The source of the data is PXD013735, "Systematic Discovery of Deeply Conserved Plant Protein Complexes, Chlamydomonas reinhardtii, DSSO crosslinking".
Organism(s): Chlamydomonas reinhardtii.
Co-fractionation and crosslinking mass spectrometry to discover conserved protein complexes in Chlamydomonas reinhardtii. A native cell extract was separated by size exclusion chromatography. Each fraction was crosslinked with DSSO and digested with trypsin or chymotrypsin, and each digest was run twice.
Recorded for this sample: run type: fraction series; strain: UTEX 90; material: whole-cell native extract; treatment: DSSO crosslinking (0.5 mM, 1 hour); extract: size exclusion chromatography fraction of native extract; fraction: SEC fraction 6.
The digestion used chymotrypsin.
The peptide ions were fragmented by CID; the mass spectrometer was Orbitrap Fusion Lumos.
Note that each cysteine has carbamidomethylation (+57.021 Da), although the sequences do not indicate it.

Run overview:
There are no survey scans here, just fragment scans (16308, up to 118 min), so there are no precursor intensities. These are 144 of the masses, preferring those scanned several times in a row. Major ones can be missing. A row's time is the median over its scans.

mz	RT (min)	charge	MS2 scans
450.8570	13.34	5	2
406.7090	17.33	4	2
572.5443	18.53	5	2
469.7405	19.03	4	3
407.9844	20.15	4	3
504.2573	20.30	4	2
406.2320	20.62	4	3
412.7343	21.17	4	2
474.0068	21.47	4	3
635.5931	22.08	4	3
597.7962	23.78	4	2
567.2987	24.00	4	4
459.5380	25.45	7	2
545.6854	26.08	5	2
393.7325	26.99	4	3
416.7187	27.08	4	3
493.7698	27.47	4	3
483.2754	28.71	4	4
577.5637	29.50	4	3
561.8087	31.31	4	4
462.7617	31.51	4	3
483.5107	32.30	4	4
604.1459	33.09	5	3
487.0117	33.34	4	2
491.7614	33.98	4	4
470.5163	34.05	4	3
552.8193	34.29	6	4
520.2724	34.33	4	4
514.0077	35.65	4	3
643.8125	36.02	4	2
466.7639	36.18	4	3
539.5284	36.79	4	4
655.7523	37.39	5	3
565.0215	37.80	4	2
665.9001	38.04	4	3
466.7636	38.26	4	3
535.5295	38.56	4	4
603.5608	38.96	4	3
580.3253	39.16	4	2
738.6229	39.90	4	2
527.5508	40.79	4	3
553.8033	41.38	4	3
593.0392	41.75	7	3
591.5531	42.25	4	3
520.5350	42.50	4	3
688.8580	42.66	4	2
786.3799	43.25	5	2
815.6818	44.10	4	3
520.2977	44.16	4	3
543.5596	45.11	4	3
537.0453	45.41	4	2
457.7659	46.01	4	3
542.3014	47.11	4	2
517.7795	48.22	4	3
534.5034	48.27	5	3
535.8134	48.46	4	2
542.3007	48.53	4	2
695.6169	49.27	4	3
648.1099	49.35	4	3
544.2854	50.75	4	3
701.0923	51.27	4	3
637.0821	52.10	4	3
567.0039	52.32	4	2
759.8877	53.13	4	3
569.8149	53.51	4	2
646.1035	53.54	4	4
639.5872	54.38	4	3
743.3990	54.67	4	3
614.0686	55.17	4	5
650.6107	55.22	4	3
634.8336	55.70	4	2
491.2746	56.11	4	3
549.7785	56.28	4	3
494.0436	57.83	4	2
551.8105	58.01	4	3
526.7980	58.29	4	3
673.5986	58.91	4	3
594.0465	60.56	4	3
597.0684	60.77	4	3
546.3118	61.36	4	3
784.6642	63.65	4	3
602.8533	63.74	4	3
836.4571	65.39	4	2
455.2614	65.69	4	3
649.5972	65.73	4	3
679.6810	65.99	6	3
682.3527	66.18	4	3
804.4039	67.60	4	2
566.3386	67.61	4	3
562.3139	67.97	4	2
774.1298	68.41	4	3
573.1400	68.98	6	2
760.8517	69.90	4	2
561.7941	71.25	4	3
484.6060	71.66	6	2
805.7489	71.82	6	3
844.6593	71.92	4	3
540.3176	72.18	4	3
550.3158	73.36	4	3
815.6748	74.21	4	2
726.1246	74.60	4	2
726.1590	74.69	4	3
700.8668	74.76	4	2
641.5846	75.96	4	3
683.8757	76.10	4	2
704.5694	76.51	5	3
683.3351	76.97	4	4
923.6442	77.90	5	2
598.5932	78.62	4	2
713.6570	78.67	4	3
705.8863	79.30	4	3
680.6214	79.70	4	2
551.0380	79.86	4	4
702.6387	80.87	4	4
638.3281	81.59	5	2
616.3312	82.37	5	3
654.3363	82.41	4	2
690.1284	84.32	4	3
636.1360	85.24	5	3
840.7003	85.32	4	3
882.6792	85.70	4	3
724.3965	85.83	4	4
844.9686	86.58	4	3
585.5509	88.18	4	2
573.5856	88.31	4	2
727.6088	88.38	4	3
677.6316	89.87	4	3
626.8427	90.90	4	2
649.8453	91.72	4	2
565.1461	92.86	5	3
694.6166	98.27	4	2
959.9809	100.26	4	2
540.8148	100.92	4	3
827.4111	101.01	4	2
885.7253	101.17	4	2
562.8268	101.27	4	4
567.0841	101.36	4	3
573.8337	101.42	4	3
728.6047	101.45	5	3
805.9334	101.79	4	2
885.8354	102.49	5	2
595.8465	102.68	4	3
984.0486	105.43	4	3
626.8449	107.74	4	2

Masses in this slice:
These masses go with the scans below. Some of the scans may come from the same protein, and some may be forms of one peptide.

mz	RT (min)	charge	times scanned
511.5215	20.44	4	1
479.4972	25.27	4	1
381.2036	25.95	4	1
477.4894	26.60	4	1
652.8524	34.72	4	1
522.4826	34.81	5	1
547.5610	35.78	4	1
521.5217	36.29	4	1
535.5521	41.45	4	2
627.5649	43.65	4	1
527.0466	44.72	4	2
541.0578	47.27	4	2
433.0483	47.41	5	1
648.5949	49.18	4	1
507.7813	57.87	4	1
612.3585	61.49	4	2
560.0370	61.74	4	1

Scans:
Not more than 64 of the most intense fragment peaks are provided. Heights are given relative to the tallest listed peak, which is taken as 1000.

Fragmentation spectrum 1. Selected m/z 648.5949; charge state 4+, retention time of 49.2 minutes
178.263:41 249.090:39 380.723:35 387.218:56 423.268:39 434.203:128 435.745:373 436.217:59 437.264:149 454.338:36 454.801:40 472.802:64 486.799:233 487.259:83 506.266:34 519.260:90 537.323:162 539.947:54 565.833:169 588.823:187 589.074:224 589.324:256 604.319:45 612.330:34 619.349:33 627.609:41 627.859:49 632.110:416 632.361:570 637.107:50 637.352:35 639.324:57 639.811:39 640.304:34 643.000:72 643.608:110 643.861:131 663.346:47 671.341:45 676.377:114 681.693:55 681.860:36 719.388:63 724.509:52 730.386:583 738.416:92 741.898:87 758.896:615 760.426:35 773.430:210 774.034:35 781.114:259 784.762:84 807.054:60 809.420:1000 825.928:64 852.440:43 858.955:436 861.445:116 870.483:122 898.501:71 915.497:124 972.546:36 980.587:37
What it could be:
1) (-17.03)-QQPVLKKAFQDDTPAAPPPKREF	0.90
Source protein: Cytochrome b6-f complex subunit petO, chloroplastic (PETO, Q9LLC6)
Fragment matches:
387.218,y6 2+
434.203,y3-NH3
435.745,y7 2+
436.217,b4
588.823,y21 4+
589.074,y21 4+ isotope
589.324,y21 4+ 2nd isotope
663.346,y12 2+
676.377,y5
681.693,y18 3+
719.388,y19 3+
773.430,y6
784.762,y21 3+
825.928,b15 2+
852.440,b16-H2O 2+
861.445,b16 2+
870.483,y7

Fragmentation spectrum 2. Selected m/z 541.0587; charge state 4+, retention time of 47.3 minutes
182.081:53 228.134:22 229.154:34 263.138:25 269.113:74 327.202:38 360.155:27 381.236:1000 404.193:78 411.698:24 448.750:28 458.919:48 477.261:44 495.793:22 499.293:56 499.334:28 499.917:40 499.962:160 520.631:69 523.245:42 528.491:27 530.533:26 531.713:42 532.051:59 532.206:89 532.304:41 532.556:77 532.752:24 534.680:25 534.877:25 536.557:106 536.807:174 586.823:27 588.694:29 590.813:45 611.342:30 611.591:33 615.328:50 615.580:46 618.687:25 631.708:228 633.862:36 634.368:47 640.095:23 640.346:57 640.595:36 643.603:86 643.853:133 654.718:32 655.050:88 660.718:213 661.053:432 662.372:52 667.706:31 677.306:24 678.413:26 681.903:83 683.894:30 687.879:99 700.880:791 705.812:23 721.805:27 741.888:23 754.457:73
What it could be:
1) IGRYKPQTVELDTRIKPF	0.55
Source protein: Intraflagellar transport protein 46 (IFT46, A2T2X4), if the peptide is right
Fragment matches:
263.138,y2
381.236,y6 2+
499.334,int TRIK
536.557,parent-H2O 4+
536.807,parent-NH3 4+
586.823,b10 2+
634.368,b11-H2O 2+
700.880,b12 2+

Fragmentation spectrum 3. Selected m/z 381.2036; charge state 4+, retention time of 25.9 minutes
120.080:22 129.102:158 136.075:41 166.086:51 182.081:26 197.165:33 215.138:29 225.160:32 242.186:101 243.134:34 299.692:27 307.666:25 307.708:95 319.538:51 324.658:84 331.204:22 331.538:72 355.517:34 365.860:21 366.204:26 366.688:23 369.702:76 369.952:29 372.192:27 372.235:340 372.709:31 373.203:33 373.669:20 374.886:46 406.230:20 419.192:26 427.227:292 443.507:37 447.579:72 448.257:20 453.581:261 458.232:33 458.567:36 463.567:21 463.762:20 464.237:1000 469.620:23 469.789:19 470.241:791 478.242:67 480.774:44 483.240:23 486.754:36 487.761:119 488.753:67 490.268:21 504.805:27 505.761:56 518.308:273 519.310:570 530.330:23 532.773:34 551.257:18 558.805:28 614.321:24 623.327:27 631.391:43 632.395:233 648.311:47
What it could be:
1) IESKVKPEWKDY	0.98
Source protein: SPX domain-containing protein (CHLRE_09g402775v5, A0A2K3DF66)
Fragment matches:
136.075,Imm-Y
182.081,y1
215.138,a2
243.134,b2
355.517,y8 3+
419.192,y6 2+
427.227,y10 3+
447.579,b11 3+
470.241,y11 3+
483.240,y7 2+
532.773,y8 2+

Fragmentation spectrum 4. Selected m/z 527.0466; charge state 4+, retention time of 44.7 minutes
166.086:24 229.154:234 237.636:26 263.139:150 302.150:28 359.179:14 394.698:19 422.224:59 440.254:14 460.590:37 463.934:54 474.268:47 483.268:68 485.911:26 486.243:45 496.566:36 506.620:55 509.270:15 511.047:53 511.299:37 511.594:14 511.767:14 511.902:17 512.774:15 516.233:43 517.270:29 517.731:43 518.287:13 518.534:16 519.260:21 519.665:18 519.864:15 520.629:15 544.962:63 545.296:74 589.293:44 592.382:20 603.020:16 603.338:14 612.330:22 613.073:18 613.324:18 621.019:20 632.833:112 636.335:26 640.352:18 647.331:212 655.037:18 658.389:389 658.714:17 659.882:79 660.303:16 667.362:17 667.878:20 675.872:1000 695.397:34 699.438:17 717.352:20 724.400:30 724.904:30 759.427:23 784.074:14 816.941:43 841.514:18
What it could be:
1) AAEKKLSLPADM(+15.99)LEVAKKF	0.90
Source protein: Uncharacterized protein (CHLRE_02g141100v5, A8J0N1)
Fragment matches:
166.086,y1
422.224,y11 3+
511.047,parent-CH4SO 4+
511.299,parent-CH4SO 4+ isotope
592.382,y5
632.833,y11 2+
636.335,b12 2+
655.037,y17 3+
841.514,b8

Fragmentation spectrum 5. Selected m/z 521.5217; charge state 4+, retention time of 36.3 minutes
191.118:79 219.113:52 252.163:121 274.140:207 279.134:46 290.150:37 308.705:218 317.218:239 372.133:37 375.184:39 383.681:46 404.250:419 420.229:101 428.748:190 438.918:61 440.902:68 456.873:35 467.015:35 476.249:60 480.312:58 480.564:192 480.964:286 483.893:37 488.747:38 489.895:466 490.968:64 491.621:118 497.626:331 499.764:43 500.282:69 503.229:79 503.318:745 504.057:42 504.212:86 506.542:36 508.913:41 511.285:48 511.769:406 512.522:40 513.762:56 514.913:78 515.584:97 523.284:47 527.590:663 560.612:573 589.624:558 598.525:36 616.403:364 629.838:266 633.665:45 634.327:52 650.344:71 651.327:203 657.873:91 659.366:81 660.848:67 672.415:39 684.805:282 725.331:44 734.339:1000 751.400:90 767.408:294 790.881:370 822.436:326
What it could be:
1) RFVM(+15.99)ESGAKGCEVIVSGKL	0.90
Source protein: 40S ribosomal protein S3 (CHLRE_02g102250v5, A0A2K3E2C7)
Fragment matches:
252.163,y5 2+
308.705,y6 2+
317.218,y3
383.681,b6 2+
404.250,y4
456.873,b12 3+
489.895,b13 3+
503.318,y5
527.590,b14 3+
560.612,b15 3+
589.624,b16 3+
616.403,y6
651.327,b18 3+
659.366,y13 2+
684.805,b12 2+
725.331,b13-H2O 2+
734.339,b13 2+
790.881,b14 2+

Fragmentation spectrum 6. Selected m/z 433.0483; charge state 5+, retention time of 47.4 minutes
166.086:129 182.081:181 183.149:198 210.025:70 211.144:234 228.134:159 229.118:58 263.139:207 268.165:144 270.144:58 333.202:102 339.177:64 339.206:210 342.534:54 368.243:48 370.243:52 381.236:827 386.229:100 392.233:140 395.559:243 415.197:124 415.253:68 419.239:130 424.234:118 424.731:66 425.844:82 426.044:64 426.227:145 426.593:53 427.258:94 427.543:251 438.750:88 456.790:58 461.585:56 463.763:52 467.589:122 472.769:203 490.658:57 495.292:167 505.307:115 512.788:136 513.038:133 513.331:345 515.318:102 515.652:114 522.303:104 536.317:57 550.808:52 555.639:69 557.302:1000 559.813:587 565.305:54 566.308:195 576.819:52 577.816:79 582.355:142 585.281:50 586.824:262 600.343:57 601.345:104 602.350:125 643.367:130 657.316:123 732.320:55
What it could be:
1) IGRYKPQTVELDTRIKPF	0.90
Source protein: Intraflagellar transport protein 46 (IFT46, A2T2X4)
Fragment matches:
166.086,y1
263.139,y2
381.236,y6 2+
438.750,y7 2+
463.763,b8-H2O 2+
467.589,b12 3+
472.769,b8 2+
495.292,y8 2+
522.303,b9 2+
550.808,y9-H2O 2+
559.813,y9 2+
577.816,b10-H2O 2+
586.824,b10 2+
600.343,y10-H2O 2+
601.345,b5-NH3
643.367,b11 2+

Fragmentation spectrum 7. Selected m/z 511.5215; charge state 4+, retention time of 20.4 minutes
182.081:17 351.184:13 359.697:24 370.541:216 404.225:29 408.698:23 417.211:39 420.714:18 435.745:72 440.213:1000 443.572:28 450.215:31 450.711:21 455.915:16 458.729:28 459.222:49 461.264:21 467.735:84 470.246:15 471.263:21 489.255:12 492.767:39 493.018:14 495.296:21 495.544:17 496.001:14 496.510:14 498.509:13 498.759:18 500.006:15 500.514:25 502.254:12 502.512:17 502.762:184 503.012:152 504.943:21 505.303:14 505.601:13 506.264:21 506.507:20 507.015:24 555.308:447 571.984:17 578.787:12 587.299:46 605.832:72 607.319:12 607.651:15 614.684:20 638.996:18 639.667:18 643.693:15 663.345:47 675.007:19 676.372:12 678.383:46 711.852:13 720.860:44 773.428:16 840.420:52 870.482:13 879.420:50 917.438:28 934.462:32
Compared with scan 1, the neutral mass is about 548.29 Da lighter. Recurring here: scan 1's y5, y6, y7, y7 2+ and y12 2+. Shifted by that mass, divided by the ion's charge: scan 1's b16 2+ to 587.299 (b11 2+ here).
What it could be:
1) KKAFQDDTPAAPPPKREF	0.99
Source protein: Cytochrome b6-f complex subunit petO, chloroplastic (PETO, Q9LLC6)
Fragment matches:
351.184,b6-NH3 2+
359.697,b6 2+
370.541,y10 3+
404.225,y11 3+
408.698,b7-NH3 2+
417.211,b7 2+
435.745,y7 2+
458.729,b8-H2O 2+
459.222,b8-NH3 2+
467.735,b8 2+
471.263,y8 2+
507.015,parent-H2O 4+
555.308,y10 2+
578.787,b11-NH3 2+
587.299,b11 2+
605.832,y11 2+
638.996,y17 3+
663.345,y12 2+
676.372,y5
711.852,y13-H2O 2+
720.860,y13 2+
773.428,y6
870.482,y7
917.438,b8-NH3
934.462,b8

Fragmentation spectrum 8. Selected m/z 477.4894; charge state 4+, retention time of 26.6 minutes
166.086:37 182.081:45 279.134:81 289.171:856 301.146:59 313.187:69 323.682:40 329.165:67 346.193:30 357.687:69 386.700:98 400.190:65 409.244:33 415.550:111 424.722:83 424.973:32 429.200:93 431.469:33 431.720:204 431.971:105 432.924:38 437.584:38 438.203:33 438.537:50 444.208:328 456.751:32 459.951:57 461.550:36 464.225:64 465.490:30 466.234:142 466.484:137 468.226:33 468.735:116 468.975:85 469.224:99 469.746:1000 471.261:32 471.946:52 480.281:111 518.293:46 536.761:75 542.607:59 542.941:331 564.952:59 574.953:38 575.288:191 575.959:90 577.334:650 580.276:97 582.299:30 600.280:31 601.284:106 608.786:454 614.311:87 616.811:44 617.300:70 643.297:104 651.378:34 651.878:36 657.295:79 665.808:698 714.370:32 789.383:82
What it could be:
1) KFKDGYM(+15.99)VSSGNPAKVY	0.99
Source protein: 40S ribosomal protein S3 (CHLRE_02g102250v5, A0A2K3E2C7)
Fragment matches:
182.081,y1
289.171,y5 2+
329.165,b8 3+
346.193,y6 2+
409.244,y3
444.208,b12 3+
480.281,y4
536.761,b9 2+
542.941,b15 3+
575.959,b16 3+
577.334,y5
580.276,b10 2+
608.786,b11 2+
657.295,b12-NH3 2+
665.808,b12 2+

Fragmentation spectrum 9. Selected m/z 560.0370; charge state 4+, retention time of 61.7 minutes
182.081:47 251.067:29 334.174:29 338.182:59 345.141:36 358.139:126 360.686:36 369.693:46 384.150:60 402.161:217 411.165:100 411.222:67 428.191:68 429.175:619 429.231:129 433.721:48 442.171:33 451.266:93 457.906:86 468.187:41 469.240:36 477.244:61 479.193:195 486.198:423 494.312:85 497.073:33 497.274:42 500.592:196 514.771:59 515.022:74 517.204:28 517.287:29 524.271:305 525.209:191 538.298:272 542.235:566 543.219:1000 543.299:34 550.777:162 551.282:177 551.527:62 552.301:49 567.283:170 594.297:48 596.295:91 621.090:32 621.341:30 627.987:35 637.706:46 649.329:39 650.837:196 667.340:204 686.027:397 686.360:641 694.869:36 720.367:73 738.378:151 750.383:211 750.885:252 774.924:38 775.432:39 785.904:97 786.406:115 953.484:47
What it could be:
1) AEKVSDRGLCAIAQAESLRY	0.99
Source protein: 40S ribosomal protein S3 (CHLRE_02g102250v5, A0A2K3E2C7)
Fragment matches:
182.081,y1
334.174,y5 2+
338.182,y2
360.686,y6-H2O 2+
369.693,y6 2+
411.222,b4-NH3
433.721,y7 2+
451.266,y3
457.906,b13 3+
469.240,y8 2+
497.274,b5-H2O
500.592,b14 3+
524.271,b15 3+
538.298,y4
552.301,y10-H2O 2+
567.283,b16 3+
594.297,b11 2+
596.295,b17 3+
649.329,y5-H2O
650.837,b12 2+
667.340,y5
686.027,b19 3+
686.360,b13 2+
720.367,y6-H2O
738.378,y6
750.383,b14 2+
750.885,b14 2+ isotope
785.904,b15 2+
786.406,b7

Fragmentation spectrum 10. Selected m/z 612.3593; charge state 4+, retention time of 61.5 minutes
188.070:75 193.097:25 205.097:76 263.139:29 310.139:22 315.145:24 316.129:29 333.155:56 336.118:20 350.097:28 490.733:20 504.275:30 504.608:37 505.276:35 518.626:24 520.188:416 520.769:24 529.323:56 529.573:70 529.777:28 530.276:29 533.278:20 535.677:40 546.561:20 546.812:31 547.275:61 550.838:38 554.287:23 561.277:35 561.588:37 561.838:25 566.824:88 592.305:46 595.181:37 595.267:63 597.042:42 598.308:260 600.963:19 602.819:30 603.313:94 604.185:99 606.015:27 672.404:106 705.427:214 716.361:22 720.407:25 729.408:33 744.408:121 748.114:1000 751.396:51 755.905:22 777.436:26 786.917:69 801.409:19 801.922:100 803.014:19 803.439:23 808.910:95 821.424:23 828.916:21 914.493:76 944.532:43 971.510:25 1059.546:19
What it could be:
1) KIKQKVPGLRTELLPSPEVQW	0.90
Source protein: Uncharacterized protein (CHLRE_01g002500v5, A0A2K3E4T1)
Fragment matches:
205.097,y1
315.145,y2-H2O
316.129,y2-NH3
333.155,y2
535.677,b14 3+
597.042,b16 3+
672.404,b18 3+
705.427,b19 3+
748.114,b20 3+
803.014,b14 2+

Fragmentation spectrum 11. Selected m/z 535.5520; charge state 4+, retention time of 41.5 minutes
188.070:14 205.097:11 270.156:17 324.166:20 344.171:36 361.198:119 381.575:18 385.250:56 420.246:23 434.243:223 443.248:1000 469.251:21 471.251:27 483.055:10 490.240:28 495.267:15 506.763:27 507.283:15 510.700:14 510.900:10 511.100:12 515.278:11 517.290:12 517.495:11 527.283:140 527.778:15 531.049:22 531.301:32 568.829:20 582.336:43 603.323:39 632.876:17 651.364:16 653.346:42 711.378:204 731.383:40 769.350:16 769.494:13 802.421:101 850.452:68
What it could be:
1) GRLRSPENIIKGSEGKVEGL	0.60
Source protein: Uncharacterized protein (CHLRE_10g444800v5, A8IHW6), if the peptide is right
Fragment matches:
531.049,parent-H2O 4+
531.301,parent-NH3 4+
568.829,b10 2+
632.876,b11 2+
731.383,y7

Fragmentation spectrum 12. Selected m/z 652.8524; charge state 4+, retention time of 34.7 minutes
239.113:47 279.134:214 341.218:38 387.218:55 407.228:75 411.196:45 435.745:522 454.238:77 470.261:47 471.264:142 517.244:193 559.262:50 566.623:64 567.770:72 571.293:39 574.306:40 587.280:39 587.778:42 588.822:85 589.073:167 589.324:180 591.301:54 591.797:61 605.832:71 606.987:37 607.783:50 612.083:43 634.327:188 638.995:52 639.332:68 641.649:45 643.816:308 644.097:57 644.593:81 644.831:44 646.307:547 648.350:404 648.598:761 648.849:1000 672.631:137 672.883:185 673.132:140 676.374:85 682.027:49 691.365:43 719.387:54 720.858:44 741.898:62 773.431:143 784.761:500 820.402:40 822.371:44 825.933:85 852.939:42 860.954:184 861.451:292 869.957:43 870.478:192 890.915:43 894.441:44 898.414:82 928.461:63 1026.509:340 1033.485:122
Compared with scan 1, the neutral mass is about 17.03 Da heavier. The peaks in common include that scan's y5, y6, y6 2+, y7, y7 2+, y19 3+, y21 3+ and y21 4+. Moved by the same mass, divided by the ion's charge: that scan's b16 2+ to 869.957.
What it could be:
1) QQPVLKKAFQDDTPAAPPPKREF	0.90
Source protein: Cytochrome b6-f complex subunit petO, chloroplastic (PETO, Q9LLC6)
Fragment matches:
239.113,b2-H2O
387.218,y6 2+
435.745,y7 2+
471.264,y8 2+
588.822,y21 4+
589.073,y21 4+ isotope
589.324,y21 4+ 2nd isotope
605.832,y11 2+
638.995,y17 3+
639.332,y17 3+ isotope
648.350,parent-H2O 4+
648.598,parent-NH3 4+
648.849,parent-NH3 4+ isotope
676.374,y5
691.365,b12-NH3 2+
719.387,y19 3+
720.858,y13 2+
773.431,y6
784.761,y21 3+
825.933,b15-NH3 2+
860.954,b16-H2O 2+
861.451,b16-NH3 2+
869.957,b16 2+
870.478,y7

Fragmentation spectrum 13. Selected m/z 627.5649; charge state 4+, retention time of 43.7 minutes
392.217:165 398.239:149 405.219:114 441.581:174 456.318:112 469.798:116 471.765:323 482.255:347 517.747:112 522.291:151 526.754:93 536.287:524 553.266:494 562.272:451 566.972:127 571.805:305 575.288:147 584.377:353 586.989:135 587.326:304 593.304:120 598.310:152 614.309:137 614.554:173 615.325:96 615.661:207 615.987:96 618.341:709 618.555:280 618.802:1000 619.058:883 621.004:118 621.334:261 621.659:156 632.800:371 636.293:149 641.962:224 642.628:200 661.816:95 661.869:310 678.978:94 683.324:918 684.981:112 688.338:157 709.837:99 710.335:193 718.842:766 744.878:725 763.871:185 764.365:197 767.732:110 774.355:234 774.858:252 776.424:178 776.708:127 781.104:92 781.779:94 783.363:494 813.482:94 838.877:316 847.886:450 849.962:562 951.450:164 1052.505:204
What it could be:
1) KITLQTQEEATDADM(+15.99)RDVRASL	0.90
Source protein: Glucose-6-phosphate 1-epimerase (CHLRE_05g234651v5, A0A2K3DSM7)
Fragment matches:
398.239,b7-H2O 2+
456.318,b4
471.765,b8 2+
482.255,y8 2+
536.287,b9 2+
571.805,b10 2+
575.288,y10 2+
584.377,b5
632.800,y11 2+
641.962,y17 3+
683.324,y12 2+
709.837,y13-H2O 2+
710.335,y13-NH3 2+
718.842,y13 2+
763.871,b14-H2O 2+
764.365,b14-NH3 2+
774.355,y14-H2O 2+
774.858,y14-NH3 2+
783.363,y14 2+
813.482,b7
838.877,y15-H2O 2+
847.886,y15 2+

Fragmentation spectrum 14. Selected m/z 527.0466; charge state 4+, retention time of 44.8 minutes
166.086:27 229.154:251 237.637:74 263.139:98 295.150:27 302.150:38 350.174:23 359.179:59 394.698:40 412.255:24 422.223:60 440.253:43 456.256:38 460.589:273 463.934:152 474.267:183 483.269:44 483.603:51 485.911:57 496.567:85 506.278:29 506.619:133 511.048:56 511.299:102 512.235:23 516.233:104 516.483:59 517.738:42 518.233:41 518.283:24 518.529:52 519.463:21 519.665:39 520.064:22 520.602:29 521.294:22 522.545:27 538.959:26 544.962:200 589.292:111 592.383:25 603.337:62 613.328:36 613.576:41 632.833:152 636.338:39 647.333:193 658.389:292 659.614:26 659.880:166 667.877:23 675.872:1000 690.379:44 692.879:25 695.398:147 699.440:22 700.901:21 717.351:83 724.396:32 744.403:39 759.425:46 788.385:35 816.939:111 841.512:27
The same precursor as scan 4 and at about the same time. Recurring here: that scan's b8, b12 2+, y1, y5, y11 2+ and y11 3+.
What it could be:
1) AAEKKLSLPADM(+15.99)LEVAKKF	0.90
Source protein: Uncharacterized protein (CHLRE_02g141100v5, A8J0N1)
Fragment matches:
166.086,y1
412.255,b8-H2O 2+
422.223,y11 3+
511.048,parent-CH4SO 4+
511.299,parent-CH4SO 4+ isotope
522.545,parent-H2O 4+
592.383,y5
632.833,y11 2+
636.338,b12 2+
692.879,b13 2+
841.512,b8

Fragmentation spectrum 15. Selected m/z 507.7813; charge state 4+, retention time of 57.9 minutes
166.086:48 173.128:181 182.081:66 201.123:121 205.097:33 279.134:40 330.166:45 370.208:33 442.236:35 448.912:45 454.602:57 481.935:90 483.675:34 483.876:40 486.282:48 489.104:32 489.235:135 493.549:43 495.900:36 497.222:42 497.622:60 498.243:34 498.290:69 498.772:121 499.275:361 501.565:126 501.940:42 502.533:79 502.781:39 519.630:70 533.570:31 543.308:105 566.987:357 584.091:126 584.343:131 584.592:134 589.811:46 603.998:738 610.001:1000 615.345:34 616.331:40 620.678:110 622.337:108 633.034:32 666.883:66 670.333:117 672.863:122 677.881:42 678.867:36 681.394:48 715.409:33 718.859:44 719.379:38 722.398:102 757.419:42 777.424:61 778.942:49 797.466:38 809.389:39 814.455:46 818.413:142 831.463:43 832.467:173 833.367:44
What it could be:
1) SLEAALVDQEAAAARKGKSL	0.90
Source protein: SPX domain-containing protein (CHLRE_09g402775v5, A0A2K3DF66)
Fragment matches:
173.128,a2
201.123,b2
330.166,b3
448.912,y13 3+
481.935,y14 3+
519.630,y15 3+
543.308,y16 3+
566.987,y17 3+
603.998,b18 3+
610.001,y18 3+
615.345,y12 2+
672.863,y13 2+
722.398,y14 2+
778.942,y15 2+
814.455,y16 2+

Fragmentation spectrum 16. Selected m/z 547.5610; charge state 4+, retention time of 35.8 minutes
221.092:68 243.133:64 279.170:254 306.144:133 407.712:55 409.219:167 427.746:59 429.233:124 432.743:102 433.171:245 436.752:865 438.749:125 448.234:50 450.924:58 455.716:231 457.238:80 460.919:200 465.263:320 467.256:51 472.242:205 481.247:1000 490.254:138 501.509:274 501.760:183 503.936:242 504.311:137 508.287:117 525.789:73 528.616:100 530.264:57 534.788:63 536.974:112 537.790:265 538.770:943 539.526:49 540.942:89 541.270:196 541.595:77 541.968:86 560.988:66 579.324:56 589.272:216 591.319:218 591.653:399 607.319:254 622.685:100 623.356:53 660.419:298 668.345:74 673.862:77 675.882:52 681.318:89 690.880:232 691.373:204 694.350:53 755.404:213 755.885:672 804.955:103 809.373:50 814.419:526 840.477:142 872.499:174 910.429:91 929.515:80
What it could be:
1) KIKETQLPRIQASDAVARY	0.90
Source protein: DNA-directed RNA polymerases I, II, and III subunit RPABC1 (CHLRE_09g403219v5, A0A2K3DF68)
Fragment matches:
409.219,y3
508.287,y4
536.974,b14 3+
538.770,y10-NH3 2+
579.324,y5
673.862,y12 2+
694.350,y6
804.955,b14 2+
840.477,b15 2+

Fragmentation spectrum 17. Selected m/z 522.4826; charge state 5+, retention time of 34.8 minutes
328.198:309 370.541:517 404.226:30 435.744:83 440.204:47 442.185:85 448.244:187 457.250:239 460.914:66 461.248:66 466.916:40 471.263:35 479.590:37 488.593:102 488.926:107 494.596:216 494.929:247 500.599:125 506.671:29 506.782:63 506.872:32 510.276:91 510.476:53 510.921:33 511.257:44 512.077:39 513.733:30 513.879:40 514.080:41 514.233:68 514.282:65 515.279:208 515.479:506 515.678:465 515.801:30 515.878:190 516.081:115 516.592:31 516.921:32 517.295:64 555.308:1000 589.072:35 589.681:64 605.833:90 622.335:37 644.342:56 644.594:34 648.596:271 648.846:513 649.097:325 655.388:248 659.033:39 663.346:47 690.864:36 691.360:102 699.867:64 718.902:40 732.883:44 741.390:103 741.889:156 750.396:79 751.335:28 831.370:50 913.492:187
The same neutral mass as scan 12, in a different charge state and at about the same time. Recurring here: that scan's y7 2+, y8 2+ and y11 2+.
What it could be:
1) QQPVLKKAFQDDTPAAPPPKREF	0.90
Source protein: Cytochrome b6-f complex subunit petO, chloroplastic (PETO, Q9LLC6)
Fragment matches:
370.541,y10 3+
404.226,y11 3+
435.744,y7 2+
466.916,b12 3+
471.263,y8 2+
500.599,b13 3+
506.782,y9 2+
555.308,y10 2+
605.833,y11 2+
663.346,y12 2+
690.864,b12-H2O 2+
691.360,b12-NH3 2+
699.867,b12 2+
741.390,b13-H2O 2+
741.889,b13-NH3 2+
750.396,b13 2+

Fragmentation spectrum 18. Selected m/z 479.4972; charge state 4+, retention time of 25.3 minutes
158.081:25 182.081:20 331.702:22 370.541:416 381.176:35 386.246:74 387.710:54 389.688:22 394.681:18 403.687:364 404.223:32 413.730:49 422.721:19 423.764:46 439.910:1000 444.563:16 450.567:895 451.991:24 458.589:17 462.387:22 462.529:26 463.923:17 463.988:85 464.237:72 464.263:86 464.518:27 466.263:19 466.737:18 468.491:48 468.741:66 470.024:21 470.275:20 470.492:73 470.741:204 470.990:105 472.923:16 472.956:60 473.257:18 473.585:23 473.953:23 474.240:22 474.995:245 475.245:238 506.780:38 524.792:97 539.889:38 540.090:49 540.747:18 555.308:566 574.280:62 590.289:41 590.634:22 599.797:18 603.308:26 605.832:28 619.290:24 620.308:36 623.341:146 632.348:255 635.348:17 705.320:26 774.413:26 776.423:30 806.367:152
Compared with scan 7, the neutral mass is about 128.10 Da lighter. The peaks in common include scan 7's y10 2+, y10 3+, y11 2+ and y11 3+. Moved by the same mass, divided by the ion's charge: scan 7's b8 to 806.367 (b7 here), b8 2+ to 403.687 (b7 2+ here).
What it could be:
1) KAFQDDTPAAPPPKREF	0.55
Source protein: Cytochrome b6-f complex subunit petO, chloroplastic (PETO, Q9LLC6), if the peptide is right
Fragment matches:
370.541,y10 3+
394.681,b7-H2O 2+
403.687,b7 2+
404.223,y11 3+
474.995,parent-H2O 4+
475.245,parent-NH3 4+
506.780,y9 2+
555.308,y10 2+
590.289,b5
605.832,y11 2+
620.308,b12 2+
705.320,b6
806.367,b7

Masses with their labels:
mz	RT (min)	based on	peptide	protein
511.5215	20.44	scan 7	KKAFQDDTPAAPPPKREF	PETO
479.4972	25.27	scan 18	KAFQDDTPAAPPPKREF (uncertain)	PETO, if the peptide is right
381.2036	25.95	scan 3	IESKVKPEWKDY	SPX domain-containing protein (A0A2K3DF66)
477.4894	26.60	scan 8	KFKDGYM(+15.99)VSSGNPAKVY	40S ribosomal protein S3 (A0A2K3E2C7)
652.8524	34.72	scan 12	QQPVLKKAFQDDTPAAPPPKREF	PETO
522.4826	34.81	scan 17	QQPVLKKAFQDDTPAAPPPKREF	PETO
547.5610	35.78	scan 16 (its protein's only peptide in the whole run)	KIKETQLPRIQASDAVARY	DNA-directed RNA polymerases I, II, and III subunit RPABC1 (A0A2K3DF68) (rests on one peptide)
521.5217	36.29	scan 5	RFVM(+15.99)ESGAKGCEVIVSGKL	40S ribosomal protein S3 (A0A2K3E2C7)
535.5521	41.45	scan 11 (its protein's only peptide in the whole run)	GRLRSPENIIKGSEGKVEGL (uncertain)	Uncharacterized protein (A8IHW6), if the peptide is right (rests on one peptide)
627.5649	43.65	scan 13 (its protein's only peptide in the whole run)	KITLQTQEEATDADM(+15.99)RDVRASL	Glucose-6-phosphate 1-epimerase (A0A2K3DSM7) (rests on one peptide)
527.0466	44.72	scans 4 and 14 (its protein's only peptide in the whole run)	AAEKKLSLPADM(+15.99)LEVAKKF	Uncharacterized protein (A8J0N1) (rests on one peptide)
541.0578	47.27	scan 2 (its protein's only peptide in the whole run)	IGRYKPQTVELDTRIKPF (uncertain)	IFT46, if the peptide is right (rests on one peptide)
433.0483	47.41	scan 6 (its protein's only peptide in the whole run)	IGRYKPQTVELDTRIKPF	IFT46 (rests on one peptide)
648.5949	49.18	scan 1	(-17.03)-QQPVLKKAFQDDTPAAPPPKREF	PETO
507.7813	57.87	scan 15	SLEAALVDQEAAAARKGKSL	SPX domain-containing protein (A0A2K3DF66)
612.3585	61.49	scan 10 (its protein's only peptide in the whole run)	KIKQKVPGLRTELLPSPEVQW	Uncharacterized protein (A0A2K3E4T1) (rests on one peptide)
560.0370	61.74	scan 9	AEKVSDRGLCAIAQAESLRY	40S ribosomal protein S3 (A0A2K3E2C7)

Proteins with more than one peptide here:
- Scans 1, 7, 12 and 17: 2 peptides of Cytochrome b6-f complex subunit petO, chloroplastic (PETO, Q9LLC6). These scans cover residues 56-78 of its 198 residues. Scan 18 may belong here too.
- Scans 3 and 15: 2 peptides of SPX domain-containing protein (CHLRE_09g402775v5, A0A2K3DF66). These scans cover residues 7-18 and 318-337 of its 778 residues.
- Scans 5, 8 and 9: 3 peptides of 40S ribosomal protein S3 (CHLRE_02g102250v5, A0A2K3E2C7). These scans cover residues 45-64, 81-99 and 108-124 of its 187 residues.